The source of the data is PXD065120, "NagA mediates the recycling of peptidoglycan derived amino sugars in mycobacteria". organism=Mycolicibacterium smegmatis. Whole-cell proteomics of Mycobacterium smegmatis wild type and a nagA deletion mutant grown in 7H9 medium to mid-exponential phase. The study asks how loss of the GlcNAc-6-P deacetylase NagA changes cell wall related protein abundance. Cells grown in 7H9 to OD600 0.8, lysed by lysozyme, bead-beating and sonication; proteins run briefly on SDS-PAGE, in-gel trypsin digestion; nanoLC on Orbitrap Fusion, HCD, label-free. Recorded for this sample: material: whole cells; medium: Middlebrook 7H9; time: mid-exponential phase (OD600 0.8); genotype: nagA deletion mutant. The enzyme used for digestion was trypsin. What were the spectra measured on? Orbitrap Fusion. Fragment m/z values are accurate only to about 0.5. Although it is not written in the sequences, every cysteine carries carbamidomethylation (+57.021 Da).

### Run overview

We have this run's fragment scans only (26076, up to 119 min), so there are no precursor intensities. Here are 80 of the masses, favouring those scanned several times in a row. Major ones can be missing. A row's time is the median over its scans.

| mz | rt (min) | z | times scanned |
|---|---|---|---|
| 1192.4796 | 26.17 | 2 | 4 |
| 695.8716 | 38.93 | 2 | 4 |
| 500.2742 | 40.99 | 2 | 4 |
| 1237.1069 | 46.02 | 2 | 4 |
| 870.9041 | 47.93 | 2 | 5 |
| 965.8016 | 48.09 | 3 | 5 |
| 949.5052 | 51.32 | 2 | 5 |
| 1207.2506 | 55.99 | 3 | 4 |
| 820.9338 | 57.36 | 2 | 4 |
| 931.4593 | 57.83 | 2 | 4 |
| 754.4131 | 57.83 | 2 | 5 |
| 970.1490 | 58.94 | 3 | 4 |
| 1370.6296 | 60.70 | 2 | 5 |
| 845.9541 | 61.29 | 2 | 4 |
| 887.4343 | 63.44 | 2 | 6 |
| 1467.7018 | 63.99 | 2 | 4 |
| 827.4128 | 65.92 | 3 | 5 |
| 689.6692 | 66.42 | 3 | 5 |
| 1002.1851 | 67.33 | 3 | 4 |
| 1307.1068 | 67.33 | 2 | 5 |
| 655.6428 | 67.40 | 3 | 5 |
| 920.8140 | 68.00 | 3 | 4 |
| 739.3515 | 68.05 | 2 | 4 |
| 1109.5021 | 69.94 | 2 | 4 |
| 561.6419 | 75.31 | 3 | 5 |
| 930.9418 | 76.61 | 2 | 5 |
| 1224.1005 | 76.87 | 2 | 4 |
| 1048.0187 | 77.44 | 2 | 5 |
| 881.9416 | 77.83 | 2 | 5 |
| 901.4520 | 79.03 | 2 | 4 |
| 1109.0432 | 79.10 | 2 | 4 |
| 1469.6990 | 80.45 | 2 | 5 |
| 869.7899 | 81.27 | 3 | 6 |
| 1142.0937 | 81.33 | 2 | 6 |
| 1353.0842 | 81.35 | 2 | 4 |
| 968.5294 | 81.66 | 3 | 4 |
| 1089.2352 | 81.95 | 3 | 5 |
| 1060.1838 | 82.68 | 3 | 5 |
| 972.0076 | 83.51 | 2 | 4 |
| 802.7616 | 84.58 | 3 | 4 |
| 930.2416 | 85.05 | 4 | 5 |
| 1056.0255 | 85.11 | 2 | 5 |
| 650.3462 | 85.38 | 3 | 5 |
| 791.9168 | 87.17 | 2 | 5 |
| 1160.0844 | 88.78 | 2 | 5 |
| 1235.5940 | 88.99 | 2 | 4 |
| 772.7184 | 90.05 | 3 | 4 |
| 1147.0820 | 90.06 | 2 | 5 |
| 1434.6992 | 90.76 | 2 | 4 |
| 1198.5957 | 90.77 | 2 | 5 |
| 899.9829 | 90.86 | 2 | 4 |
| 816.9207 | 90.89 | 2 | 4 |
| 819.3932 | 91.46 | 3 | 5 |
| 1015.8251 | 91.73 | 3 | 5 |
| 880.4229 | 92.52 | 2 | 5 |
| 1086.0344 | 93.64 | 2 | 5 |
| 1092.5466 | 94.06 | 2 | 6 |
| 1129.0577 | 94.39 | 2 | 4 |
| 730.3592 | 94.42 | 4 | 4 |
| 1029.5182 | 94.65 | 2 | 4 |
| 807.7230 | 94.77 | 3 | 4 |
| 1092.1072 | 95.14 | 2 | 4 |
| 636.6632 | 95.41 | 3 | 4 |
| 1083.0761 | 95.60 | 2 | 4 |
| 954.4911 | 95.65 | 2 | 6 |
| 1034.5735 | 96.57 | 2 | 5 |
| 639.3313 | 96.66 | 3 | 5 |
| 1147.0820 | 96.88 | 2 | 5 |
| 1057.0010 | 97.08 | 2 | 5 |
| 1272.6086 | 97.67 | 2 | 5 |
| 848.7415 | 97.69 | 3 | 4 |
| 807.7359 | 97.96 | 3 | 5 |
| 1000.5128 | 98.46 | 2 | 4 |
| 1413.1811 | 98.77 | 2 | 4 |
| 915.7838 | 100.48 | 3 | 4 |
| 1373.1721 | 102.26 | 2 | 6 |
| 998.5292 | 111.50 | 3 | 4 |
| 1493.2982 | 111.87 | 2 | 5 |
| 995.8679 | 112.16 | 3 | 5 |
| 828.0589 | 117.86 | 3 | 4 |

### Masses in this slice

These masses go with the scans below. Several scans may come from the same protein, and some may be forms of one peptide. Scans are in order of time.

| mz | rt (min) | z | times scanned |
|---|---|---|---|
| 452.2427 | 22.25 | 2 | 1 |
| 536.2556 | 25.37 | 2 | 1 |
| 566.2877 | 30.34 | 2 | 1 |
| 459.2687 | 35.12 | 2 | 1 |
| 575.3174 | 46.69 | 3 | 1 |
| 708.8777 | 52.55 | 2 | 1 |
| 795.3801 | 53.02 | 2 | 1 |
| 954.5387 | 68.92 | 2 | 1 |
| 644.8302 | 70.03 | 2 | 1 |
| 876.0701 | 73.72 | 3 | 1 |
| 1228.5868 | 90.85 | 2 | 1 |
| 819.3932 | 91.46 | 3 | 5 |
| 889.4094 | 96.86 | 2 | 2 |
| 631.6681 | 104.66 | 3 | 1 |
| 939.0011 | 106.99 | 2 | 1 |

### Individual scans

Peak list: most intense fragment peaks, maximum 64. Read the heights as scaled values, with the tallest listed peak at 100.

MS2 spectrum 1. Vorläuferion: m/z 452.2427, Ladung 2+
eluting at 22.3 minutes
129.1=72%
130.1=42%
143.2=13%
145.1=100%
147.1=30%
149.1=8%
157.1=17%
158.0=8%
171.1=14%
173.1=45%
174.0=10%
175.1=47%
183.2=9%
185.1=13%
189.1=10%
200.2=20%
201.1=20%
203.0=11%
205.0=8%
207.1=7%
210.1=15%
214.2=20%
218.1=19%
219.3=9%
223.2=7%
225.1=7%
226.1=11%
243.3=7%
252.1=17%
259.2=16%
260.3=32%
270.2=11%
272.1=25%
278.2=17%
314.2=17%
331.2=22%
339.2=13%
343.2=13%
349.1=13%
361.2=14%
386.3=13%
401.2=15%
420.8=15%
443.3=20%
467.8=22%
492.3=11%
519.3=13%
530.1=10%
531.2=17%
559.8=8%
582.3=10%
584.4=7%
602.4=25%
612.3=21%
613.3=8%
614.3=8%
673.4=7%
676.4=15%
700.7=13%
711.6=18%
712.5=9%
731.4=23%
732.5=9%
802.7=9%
Best hit: TAEAAEIAK
Conf.: very strong, 99%
Also possible: none
Interpreted peaks:
- y1-H2O, 129.1
- a2, 145.1
- y1, 147.1
- b2, 173.1
- y2-NH3, 201.1
- y2, 218.1
- y3-NH3, 314.2
- y3, 331.2
- y5, 531.2
- y6-H2O, 584.4
- y6, 602.4
- y7, 731.4
- y7 M+1, 732.5

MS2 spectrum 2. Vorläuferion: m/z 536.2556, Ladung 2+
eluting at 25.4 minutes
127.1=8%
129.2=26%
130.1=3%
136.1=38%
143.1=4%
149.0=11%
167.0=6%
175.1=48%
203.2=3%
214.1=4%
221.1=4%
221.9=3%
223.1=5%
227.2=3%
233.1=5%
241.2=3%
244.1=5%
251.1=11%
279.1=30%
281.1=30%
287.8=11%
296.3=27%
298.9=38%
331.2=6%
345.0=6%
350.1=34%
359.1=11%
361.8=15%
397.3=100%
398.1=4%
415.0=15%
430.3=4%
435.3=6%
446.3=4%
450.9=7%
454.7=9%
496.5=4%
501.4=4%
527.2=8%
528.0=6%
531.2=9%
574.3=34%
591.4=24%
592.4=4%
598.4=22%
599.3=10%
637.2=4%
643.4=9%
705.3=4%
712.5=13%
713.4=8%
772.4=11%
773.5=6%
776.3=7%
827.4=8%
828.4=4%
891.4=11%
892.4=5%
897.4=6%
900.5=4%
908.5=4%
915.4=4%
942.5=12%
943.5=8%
Best hit: YDAMPYRR
Conf.: very strong, 99%
Also possible: none
Interpreted peaks:
- y1, 175.1
- a2, 251.1
- b2, 279.1
- y4++, 296.3
- y2, 331.2
- b3, 350.1
- y5++, 361.8
- y6++, 397.3
- y7++, 454.7
- p-H2O++, 527.2
- y4-NH3, 574.3
- y4, 591.4
- y4 M+1, 592.4
- y5-NH3, 705.3
- y7-NH3, 891.4
- y7-NH3 M+1, 892.4
- b7, 897.4
- y7, 908.5

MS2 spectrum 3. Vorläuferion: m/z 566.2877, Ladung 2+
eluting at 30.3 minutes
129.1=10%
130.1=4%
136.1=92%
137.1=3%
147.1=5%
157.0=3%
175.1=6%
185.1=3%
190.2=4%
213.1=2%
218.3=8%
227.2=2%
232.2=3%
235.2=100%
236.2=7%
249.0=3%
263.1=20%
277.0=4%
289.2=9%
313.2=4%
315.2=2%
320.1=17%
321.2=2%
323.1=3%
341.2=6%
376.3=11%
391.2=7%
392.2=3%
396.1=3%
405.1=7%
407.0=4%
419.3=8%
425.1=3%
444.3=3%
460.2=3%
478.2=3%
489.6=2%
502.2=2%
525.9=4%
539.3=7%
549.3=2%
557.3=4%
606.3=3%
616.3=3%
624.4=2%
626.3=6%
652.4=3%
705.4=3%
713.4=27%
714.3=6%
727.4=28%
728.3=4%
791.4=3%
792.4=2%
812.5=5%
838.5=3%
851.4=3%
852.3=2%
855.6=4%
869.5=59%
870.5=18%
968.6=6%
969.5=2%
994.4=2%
Best hit: YVGVSSYSAAK
Conf.: very strong, 99%
Also possible: none
Interpreted peaks:
- y1-H2O, 129.1
- y1, 147.1
- y2, 218.3
- a2, 235.2
- b2, 263.1
- y3, 289.2
- b3, 320.1
- y4, 376.3
- a4, 391.2
- b4, 419.3
- y5, 539.3
- y6, 626.3
- y7, 713.4
- y7 M+1, 714.3
- y8, 812.5
- y9-H2O, 851.4
- y9, 869.5
- y9 M+1, 870.5
- y10, 968.6
- y10 M+1, 969.5

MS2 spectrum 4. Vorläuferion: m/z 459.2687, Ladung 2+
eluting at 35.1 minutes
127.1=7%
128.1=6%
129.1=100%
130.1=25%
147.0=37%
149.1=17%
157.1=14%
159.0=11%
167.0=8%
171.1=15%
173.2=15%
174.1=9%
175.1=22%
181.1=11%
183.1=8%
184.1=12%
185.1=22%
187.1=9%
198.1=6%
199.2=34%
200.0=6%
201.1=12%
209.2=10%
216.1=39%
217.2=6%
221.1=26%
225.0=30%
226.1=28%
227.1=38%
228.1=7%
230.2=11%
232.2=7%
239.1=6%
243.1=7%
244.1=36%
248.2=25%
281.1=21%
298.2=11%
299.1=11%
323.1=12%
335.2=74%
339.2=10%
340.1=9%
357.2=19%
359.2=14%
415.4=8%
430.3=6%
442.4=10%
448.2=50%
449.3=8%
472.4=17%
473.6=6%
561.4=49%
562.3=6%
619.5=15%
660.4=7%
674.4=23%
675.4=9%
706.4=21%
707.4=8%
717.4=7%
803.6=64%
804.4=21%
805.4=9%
Best hit: NELIISTK
Conf.: very strong, 99%
Also possible: none
Interpreted peaks:
- y1-H2O, 129.1
- y1, 147.0
- a2, 216.1
- b2-NH3, 227.1
- y2-H2O, 230.2
- b2, 244.1
- y2, 248.2
- y3, 335.2
- b3-H2O, 339.2
- b3, 357.2
- y4-H2O, 430.3
- y4, 448.2
- y4 M+1, 449.3
- y5, 561.4
- y5 M+1, 562.3
- y6, 674.4
- y6 M+1, 675.4
- y7, 803.6
- y7 M+1, 804.4

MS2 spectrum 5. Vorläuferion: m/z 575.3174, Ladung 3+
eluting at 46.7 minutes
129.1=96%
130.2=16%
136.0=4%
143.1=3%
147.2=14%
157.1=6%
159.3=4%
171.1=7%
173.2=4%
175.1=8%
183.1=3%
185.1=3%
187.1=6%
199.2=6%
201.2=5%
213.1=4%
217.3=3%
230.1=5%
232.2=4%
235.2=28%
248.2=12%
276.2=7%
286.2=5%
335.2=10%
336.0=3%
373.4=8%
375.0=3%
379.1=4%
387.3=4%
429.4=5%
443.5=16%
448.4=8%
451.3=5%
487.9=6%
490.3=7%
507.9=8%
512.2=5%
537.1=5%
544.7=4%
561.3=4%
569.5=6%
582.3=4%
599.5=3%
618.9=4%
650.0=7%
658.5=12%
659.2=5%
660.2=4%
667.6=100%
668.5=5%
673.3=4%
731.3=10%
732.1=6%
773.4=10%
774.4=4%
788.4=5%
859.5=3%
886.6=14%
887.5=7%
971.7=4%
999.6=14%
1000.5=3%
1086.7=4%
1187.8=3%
Compared with scan 4, this peptide measures about 806.41 Da heavier. The peaks in common include that scan's y1, y2, y3, y4 and y5.
Best hit: DFKPYRNELIISTK
Conf.: very strong, 99%
Also possible: none
Interpreted peaks:
- y1-H2O, 129.1
- Y immonium, 136.0
- y1, 147.2
- y2-H2O, 230.1
- a2, 235.2
- y2, 248.2
- y3, 335.2
- y4, 448.4
- y5, 561.3
- b9++, 582.3
- y10++, 618.9
- y11-H2O++, 658.5
- y11++, 667.6
- y12++, 731.3

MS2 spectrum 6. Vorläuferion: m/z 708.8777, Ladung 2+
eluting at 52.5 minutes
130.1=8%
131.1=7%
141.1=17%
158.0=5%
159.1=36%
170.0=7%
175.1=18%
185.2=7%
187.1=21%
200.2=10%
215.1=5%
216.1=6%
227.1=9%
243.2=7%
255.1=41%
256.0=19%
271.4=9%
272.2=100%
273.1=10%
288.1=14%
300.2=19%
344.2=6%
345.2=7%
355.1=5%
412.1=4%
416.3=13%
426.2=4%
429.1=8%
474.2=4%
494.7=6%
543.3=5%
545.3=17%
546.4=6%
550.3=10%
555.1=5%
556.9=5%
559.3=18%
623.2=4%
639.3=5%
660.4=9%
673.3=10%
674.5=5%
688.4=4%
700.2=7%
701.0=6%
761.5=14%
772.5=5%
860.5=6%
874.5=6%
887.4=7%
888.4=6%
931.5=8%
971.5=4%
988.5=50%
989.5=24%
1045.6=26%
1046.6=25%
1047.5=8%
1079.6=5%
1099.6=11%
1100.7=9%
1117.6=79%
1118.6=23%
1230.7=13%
Best hit: WIEGGLTDELRK
Conf.: very strong, 99%
Also possible: none
Interpreted peaks:
- y1-NH3, 130.1
- a2, 272.2
- b2, 300.2
- y3, 416.3
- b3, 429.1
- y9++, 494.7
- b5, 543.3
- y4, 545.3
- y4 M+1, 546.4
- y10-H2O++, 550.3
- y10++, 559.3
- b6-NH3, 639.3
- y5, 660.4
- y6, 761.5
- y7, 874.5
- y8, 931.5
- y9-NH3, 971.5
- y9, 988.5
- y9 M+1, 989.5
- y10-H2O, 1099.6
- y10-H2O M+1, 1100.7
- y10, 1117.6
- y10 M+1, 1118.6
- y11, 1230.7

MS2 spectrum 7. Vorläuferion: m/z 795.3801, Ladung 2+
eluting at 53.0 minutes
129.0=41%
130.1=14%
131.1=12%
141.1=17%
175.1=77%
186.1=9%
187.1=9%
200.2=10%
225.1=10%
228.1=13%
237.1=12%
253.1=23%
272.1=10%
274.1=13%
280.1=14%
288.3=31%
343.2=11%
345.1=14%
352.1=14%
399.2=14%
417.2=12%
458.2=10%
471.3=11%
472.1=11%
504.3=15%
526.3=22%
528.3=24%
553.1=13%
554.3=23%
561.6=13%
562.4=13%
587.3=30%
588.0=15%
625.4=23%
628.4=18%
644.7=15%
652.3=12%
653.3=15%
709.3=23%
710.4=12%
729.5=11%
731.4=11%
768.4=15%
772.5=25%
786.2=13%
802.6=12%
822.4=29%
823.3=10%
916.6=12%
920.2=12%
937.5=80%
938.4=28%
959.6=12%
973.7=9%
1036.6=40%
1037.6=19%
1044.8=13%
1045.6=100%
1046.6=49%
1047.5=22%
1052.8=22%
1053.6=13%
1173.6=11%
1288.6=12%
Best hit: MGIDHVDIFYSHR
Conf.: very strong, 99%
Also possible: none
Interpreted peaks:
- y1, 175.1
- a3, 274.1
- y3 or b4-H2O, 399.2
- b4, 417.2
- a5, 526.3
- b5, 554.3
- y4, 562.4
- y9++ or b10-H2O++, 587.3
- b6, 653.3
- y5, 709.3
- y5 M+1, 710.4
- b7, 768.4
- y6, 822.4
- y6 M+1, 823.3
- y7, 937.5
- y7 M+1, 938.4
- y8, 1036.6
- y8 M+1, 1037.6
- y9, 1173.6
- y10, 1288.6

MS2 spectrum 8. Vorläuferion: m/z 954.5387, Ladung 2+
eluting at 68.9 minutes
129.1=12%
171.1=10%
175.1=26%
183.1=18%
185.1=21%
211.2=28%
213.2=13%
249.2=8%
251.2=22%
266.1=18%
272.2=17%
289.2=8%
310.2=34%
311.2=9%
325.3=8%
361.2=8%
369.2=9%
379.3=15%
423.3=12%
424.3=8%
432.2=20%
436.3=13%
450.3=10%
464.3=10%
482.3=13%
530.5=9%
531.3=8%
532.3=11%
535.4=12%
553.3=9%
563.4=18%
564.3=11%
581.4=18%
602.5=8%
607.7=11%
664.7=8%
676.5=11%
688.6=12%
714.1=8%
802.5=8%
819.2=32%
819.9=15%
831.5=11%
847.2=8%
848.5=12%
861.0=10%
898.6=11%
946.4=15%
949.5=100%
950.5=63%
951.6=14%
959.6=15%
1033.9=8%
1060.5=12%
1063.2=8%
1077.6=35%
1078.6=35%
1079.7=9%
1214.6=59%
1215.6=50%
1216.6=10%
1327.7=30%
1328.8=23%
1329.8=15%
Best hit: LGTPLVIHQPSYSLLNR
Conf.: very strong, 99%
Also possible: none
Interpreted peaks:
- b2, 171.1
- y1, 175.1
- b3, 272.2
- y2, 289.2
- b4, 369.2
- b5-H2O, 464.3
- b5, 482.3
- a6, 553.3
- b6-H2O, 563.4
- b6, 581.4
- y5, 602.5
- b7-H2O, 676.5
- y12++, 714.1
- y14++, 819.2
- b8, 831.5
- y8, 949.5
- y8 M+1, 950.5
- b9, 959.6
- y9, 1077.6
- y10, 1214.6
- y10 M+1, 1215.6
- y11, 1327.7
- y11 M+1, 1328.8

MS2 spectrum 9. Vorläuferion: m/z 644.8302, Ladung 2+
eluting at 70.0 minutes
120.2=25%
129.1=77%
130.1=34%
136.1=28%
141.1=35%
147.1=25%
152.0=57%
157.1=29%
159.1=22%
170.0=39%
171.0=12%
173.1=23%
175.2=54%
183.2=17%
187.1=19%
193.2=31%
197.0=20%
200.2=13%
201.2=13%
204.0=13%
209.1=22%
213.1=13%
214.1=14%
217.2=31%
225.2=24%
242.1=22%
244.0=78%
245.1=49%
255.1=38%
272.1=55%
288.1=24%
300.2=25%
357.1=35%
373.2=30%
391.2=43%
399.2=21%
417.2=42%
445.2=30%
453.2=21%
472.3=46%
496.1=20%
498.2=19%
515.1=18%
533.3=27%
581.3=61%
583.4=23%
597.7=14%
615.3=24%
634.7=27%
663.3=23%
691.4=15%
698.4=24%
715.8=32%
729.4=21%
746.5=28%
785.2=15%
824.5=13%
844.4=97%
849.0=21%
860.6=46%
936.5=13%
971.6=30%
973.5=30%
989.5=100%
Relative to scan 6, this peptide measures about 128.10 Da lighter. The peaks in common include that scan's b2. Shifted by that mass: scan 6's y3 to 288.1 (y2 here), y4 to 417.2 (y3 here), y7 to 746.5 (y6 here), y9 to 860.6 (y8 here), y10 to 989.5 (y9 here).
Best hit: WIEGGLTDELR
Conf.: very strong, 99%
Also possible: none
Interpreted peaks:
- y1-H2O, 157.1
- y1, 175.2
- a2, 272.1
- y2, 288.1
- b2, 300.2
- y3-H2O, 399.2
- y3, 417.2
- y5-H2O, 615.3
- y6-NH3 or a7, 729.4
- y6, 746.5
- y8, 860.6
- y9-H2O, 971.6
- y9, 989.5

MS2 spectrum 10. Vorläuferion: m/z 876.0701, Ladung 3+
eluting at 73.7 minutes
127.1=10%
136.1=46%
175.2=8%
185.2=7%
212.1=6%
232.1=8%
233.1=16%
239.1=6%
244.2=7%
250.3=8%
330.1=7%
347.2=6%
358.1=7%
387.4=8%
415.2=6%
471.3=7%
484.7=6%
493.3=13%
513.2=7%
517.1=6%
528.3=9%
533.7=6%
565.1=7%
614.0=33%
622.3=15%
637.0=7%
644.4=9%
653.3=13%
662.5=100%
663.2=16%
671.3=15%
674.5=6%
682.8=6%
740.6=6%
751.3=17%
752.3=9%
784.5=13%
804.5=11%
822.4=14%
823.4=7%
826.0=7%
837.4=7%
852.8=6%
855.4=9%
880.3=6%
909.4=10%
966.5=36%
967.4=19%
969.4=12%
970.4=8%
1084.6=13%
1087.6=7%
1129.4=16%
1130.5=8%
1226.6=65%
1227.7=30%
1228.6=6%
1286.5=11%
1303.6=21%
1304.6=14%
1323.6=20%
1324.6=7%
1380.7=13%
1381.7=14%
Best hit: GITHFDLANNYGPPYGSAEENFGR
Conf.: very strong, 99%
Also possible: none
Interpreted peaks:
- Y immonium, 136.1
- y1, 175.2
- y2, 232.1
- a3, 244.2
- y4, 493.3
- a5, 528.3
- y11++, 614.0
- y5, 622.3
- b6-H2O or y12-H2O++, 653.3
- y12++, 662.5
- b6, 671.3
- y6, 751.3
- y6 M+1, 752.3
- b7, 784.5
- y7-H2O, 804.5
- y7, 822.4
- y7 M+1, 823.4
- b8-H2O, 837.4
- b8, 855.4
- y8, 909.4
- y9, 966.5
- y9 M+1, 967.4
- b9 or y18-H2O++, 969.4
- y10, 1129.4
- y10 M+1, 1130.5
- y11, 1226.6
- y11 M+1, 1227.7
- b12, 1303.6
- b12 M+1, 1304.6
- y12, 1323.6
- y12 M+1, 1324.6
- y13, 1380.7

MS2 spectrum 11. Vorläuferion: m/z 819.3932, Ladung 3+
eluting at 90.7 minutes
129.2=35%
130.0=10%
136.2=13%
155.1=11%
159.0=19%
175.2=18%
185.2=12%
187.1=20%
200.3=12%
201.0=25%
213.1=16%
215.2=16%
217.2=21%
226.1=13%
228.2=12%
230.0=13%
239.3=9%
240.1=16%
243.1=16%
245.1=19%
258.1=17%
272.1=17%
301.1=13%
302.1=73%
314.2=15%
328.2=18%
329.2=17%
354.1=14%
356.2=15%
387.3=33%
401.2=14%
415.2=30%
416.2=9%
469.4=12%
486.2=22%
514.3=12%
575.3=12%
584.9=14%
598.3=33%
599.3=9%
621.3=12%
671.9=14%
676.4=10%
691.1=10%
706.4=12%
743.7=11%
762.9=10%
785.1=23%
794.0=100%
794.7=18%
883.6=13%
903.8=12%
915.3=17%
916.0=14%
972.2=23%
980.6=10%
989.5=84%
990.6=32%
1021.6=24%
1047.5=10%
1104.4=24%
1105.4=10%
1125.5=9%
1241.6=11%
Best hit: ADDLVISGVPFTHDPWMASQNR
Conf.: very strong, 99%
Also possible: none
Interpreted peaks:
- W immonium, 159.0
- y1, 175.2
- b2, 187.1
- y2-NH3, 272.1
- b3, 302.1
- b4, 415.2
- b4 M+1, 416.2
- b5, 514.3
- y5, 575.3
- y10++, 621.3
- y11++, 671.9
- y6, 706.4
- y13++, 794.0
- y17++, 972.2
- y8, 989.5
- y8 M+1, 990.6
- y18++, 1021.6
- y9, 1104.4
- y9 M+1, 1105.4
- y10, 1241.6

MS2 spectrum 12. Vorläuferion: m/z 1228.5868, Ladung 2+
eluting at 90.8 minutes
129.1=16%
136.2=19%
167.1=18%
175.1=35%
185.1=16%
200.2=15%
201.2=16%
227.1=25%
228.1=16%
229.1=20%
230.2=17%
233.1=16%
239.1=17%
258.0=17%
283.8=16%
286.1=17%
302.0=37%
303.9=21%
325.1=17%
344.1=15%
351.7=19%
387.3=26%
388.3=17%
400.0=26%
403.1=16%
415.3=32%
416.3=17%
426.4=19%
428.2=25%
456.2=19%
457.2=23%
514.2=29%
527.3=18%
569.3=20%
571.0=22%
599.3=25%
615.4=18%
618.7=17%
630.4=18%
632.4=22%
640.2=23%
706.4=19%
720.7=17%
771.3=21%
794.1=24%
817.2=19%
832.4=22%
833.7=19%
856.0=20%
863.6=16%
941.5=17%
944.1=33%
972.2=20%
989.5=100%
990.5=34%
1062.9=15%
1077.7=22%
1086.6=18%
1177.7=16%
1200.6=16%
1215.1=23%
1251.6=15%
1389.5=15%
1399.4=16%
Same neutral mass as scan 11, at another charge and at about the same time. The peaks in common include scan 11's b3, b4, b5, y1, y6, y8, y13++ and y17++.
Best hit: ADDLVISGVPFTHDPWMASQNR
Conf.: strong, 90%
Also possible: none
Interpreted peaks:
- y1, 175.1
- b3, 302.0
- a4, 387.3
- b4, 415.3
- b5, 514.2
- a6, 599.3
- y6, 706.4
- b8, 771.3
- y13++, 794.1
- y17++, 972.2
- y8, 989.5
- y8 M+1, 990.5

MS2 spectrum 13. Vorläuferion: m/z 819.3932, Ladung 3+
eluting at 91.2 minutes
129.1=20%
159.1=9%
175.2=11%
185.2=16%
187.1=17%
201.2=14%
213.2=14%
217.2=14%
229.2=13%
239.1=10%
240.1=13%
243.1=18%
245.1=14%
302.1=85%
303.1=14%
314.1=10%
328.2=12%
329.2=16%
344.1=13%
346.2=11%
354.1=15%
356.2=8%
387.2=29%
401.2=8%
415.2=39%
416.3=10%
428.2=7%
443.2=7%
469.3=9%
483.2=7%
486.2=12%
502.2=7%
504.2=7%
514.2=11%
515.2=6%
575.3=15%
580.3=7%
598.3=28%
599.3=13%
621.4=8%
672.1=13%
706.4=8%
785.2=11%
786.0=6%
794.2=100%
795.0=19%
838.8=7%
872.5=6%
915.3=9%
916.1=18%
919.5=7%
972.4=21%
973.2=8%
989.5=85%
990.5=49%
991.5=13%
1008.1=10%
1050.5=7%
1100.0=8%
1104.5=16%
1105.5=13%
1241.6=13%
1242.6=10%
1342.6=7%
Same precursor as scan 11. Recurring here: scan 11's y5, y6, y8, y9, y10, y10++, y11++ and y13++.
Best hit: ADDLVISGVPFTHDPWMASQNR
Conf.: very strong, 99%
Also possible: none
Interpreted peaks:
- W immonium, 159.1
- y1, 175.2
- b2, 187.1
- b3, 302.1
- a4, 387.2
- b4, 415.2
- b4 M+1, 416.3
- y4-H2O or a5, 486.2
- y4, 504.2
- b5, 514.2
- y5, 575.3
- y10++, 621.4
- y11++, 672.1
- y6, 706.4
- y13++, 794.2
- y16++, 915.3
- y17++ or y8-NH3, 972.4
- y8, 989.5
- y8 M+1, 990.5
- y9, 1104.5
- y9 M+1, 1105.5
- y10, 1241.6
- y10 M+1, 1242.6
- y11, 1342.6

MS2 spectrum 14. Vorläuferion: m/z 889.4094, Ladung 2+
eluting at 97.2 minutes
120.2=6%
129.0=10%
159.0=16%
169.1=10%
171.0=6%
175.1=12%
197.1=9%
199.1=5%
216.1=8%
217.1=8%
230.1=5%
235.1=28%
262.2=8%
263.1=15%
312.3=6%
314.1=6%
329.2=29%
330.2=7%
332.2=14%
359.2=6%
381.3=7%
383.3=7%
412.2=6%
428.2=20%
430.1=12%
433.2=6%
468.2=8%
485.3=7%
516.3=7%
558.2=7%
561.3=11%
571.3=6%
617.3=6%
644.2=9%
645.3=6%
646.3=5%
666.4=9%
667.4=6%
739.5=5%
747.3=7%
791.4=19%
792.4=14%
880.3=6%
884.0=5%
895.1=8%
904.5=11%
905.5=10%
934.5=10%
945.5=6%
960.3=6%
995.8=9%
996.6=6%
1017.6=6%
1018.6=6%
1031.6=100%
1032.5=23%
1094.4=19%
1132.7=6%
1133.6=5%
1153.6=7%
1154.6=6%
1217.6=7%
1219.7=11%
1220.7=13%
Best hit: AGWDMWPGPYGQLGSR
Conf.: very strong, 99%
Also possible: none
Interpreted peaks:
- b2, 129.0
- W immonium, 159.0
- y1, 175.1
- y2, 262.2
- b4-H2O, 412.2
- b4, 430.1
- y9++, 468.2
- y10++, 516.3
- b5, 561.3
- y6, 617.3
- b6, 747.3
- y9, 934.5
- y10, 1031.6
- y10 M+1, 1032.5
- y11, 1217.6

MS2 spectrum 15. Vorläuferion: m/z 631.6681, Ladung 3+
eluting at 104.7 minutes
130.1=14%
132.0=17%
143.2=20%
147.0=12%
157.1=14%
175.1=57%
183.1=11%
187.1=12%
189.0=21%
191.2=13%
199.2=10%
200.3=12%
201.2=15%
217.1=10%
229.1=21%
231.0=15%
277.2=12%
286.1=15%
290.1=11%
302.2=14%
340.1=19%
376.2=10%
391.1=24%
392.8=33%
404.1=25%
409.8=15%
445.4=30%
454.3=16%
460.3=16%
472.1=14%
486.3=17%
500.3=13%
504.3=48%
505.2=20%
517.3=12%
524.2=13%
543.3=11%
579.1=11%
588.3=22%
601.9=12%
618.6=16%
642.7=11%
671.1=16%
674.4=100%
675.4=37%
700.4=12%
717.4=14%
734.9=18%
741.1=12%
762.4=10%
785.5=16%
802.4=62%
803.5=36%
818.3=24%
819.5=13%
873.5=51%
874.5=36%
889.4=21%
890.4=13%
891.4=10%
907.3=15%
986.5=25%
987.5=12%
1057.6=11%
Best hit: AGM[Oxidation]GAIAFTALAQGLLTDR
Conf.: very strong, 99%
Also possible: none
Interpreted peaks:
- y1-H2O, 157.1
- y1, 175.1
- y2, 290.1
- y3, 391.1
- b5, 404.1
- b9-H2O++, 409.8
- b10-H2O++, 445.4
- b10++, 454.3
- y4, 504.3
- y4 M+1, 505.2
- b6, 517.3
- b7, 588.3
- y6, 674.4
- y6 M+1, 675.4
- y7, 802.4
- y7 M+1, 803.5
- b9-H2O, 818.3
- b9-H2O M+1, 819.5
- y8, 873.5
- y8 M+1, 874.5
- b10-H2O, 889.4
- b10-H2O M+1, 890.4
- b10, 907.3
- y9, 986.5
- y9 M+1, 987.5
- y10, 1057.6

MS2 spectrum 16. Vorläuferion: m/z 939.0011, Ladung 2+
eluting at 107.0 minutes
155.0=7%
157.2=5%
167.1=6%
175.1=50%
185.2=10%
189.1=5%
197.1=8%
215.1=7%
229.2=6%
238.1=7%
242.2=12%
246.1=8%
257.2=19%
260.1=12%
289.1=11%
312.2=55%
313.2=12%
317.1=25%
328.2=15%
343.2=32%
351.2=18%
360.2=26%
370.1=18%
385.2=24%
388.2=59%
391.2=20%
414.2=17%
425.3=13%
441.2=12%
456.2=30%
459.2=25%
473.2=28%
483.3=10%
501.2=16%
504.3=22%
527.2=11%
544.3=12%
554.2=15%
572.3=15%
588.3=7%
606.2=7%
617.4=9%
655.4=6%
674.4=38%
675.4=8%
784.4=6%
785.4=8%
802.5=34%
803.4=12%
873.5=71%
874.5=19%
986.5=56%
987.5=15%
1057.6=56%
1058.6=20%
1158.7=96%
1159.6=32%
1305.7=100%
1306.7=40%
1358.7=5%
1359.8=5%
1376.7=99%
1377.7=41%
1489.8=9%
Compared with scan 15, this peptide measures about 15.99 Da lighter. Shared peaks include that scan's y1, y3, y4, y6, y7, y8, y9 and y10. Shifted by that mass: that scan's b5 to 388.2, b6 to 501.2, b7 to 572.3.
Best hit: AGMGAIAFTALAQGLLTDR
Conf.: very strong, 99%
Also possible: none
Interpreted peaks:
- y1-H2O, 157.2
- y1, 175.1
- b3-H2O, 242.2
- b3, 260.1
- a4, 289.1
- b4, 317.1
- a5, 360.2
- b5-H2O, 370.1
- b5, 388.2
- y3, 391.2
- a6, 473.2
- b6-H2O, 483.3
- b6, 501.2
- y4, 504.3
- a7, 544.3
- b7-H2O, 554.2
- b7, 572.3
- y5, 617.4
- y6, 674.4
- y6 M+1, 675.4
- y7-H2O, 784.4
- y7-NH3, 785.4
- y7, 802.5
- y7 M+1, 803.4
- y8, 873.5
- y8 M+1, 874.5
- y9, 986.5
- y9 M+1, 987.5
- y10, 1057.6
- y10 M+1, 1058.6
- y11, 1158.7
- y11 M+1, 1159.6
- y12, 1305.7
- y12 M+1, 1306.7
- y13-H2O, 1358.7
- y13-NH3, 1359.8
- y13, 1376.7
- y13 M+1, 1377.7
- y14, 1489.8

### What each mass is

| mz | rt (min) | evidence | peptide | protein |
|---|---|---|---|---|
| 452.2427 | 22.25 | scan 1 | TAEAAEIAK | Oxidoreductase, aldo/keto reductase family (I7FNY1) |
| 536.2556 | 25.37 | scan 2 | YDAMPYRR | Oxidoreductase, aldo/keto reductase family (I7FNY1) |
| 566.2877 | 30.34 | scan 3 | YVGVSSYSAAK | Oxidoreductase, aldo/keto reductase family (I7FNY1) |
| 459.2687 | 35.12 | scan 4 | NELIISTK | Oxidoreductase, aldo/keto reductase family (I7FNY1) |
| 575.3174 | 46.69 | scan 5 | DFKPYRNELIISTK | Oxidoreductase, aldo/keto reductase family (I7FNY1) |
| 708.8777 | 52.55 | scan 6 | WIEGGLTDELRK | Oxidoreductase, aldo/keto reductase family (I7FNY1) |
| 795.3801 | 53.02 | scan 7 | MGIDHVDIFYSHR | Oxidoreductase, aldo/keto reductase family (I7FNY1) |
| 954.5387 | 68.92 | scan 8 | LGTPLVIHQPSYSLLNR | Oxidoreductase, aldo/keto reductase family (I7FNY1) |
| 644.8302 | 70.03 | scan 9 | WIEGGLTDELR | Oxidoreductase, aldo/keto reductase family (I7FNY1) |
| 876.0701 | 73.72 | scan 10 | GITHFDLANNYGPPYGSAEENFGR | Oxidoreductase, aldo/keto reductase family (I7FNY1) |
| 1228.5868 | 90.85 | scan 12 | ADDLVISGVPFTHDPWMASQNR | Oxidoreductase, aldo/keto reductase family (I7FNY1) |
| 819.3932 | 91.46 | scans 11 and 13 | ADDLVISGVPFTHDPWMASQNR | Oxidoreductase, aldo/keto reductase family (I7FNY1) |
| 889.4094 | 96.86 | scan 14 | AGWDMWPGPYGQLGSR | Oxidoreductase, aldo/keto reductase family (I7FNY1) |
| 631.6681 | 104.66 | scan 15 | AGM[Oxidation]GAIAFTALAQGLLTDR | Oxidoreductase, aldo/keto reductase family (I7FNY1) |
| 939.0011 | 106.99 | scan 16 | AGMGAIAFTALAQGLLTDR | Oxidoreductase, aldo/keto reductase family (I7FNY1) |

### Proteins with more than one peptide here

- Scans 1, 2, 3, 4, 5, 6, 7, 8, 9, 10, 11, 12, 13, 14, 15 and 16: 13 peptides of Oxidoreductase, aldo/keto reductase family (MSMEI_6564, I7FNY1). These scans cover residues 2-31, 70-93, 98-127, 141-153, 178-197 and 199-246 of its 356 residues.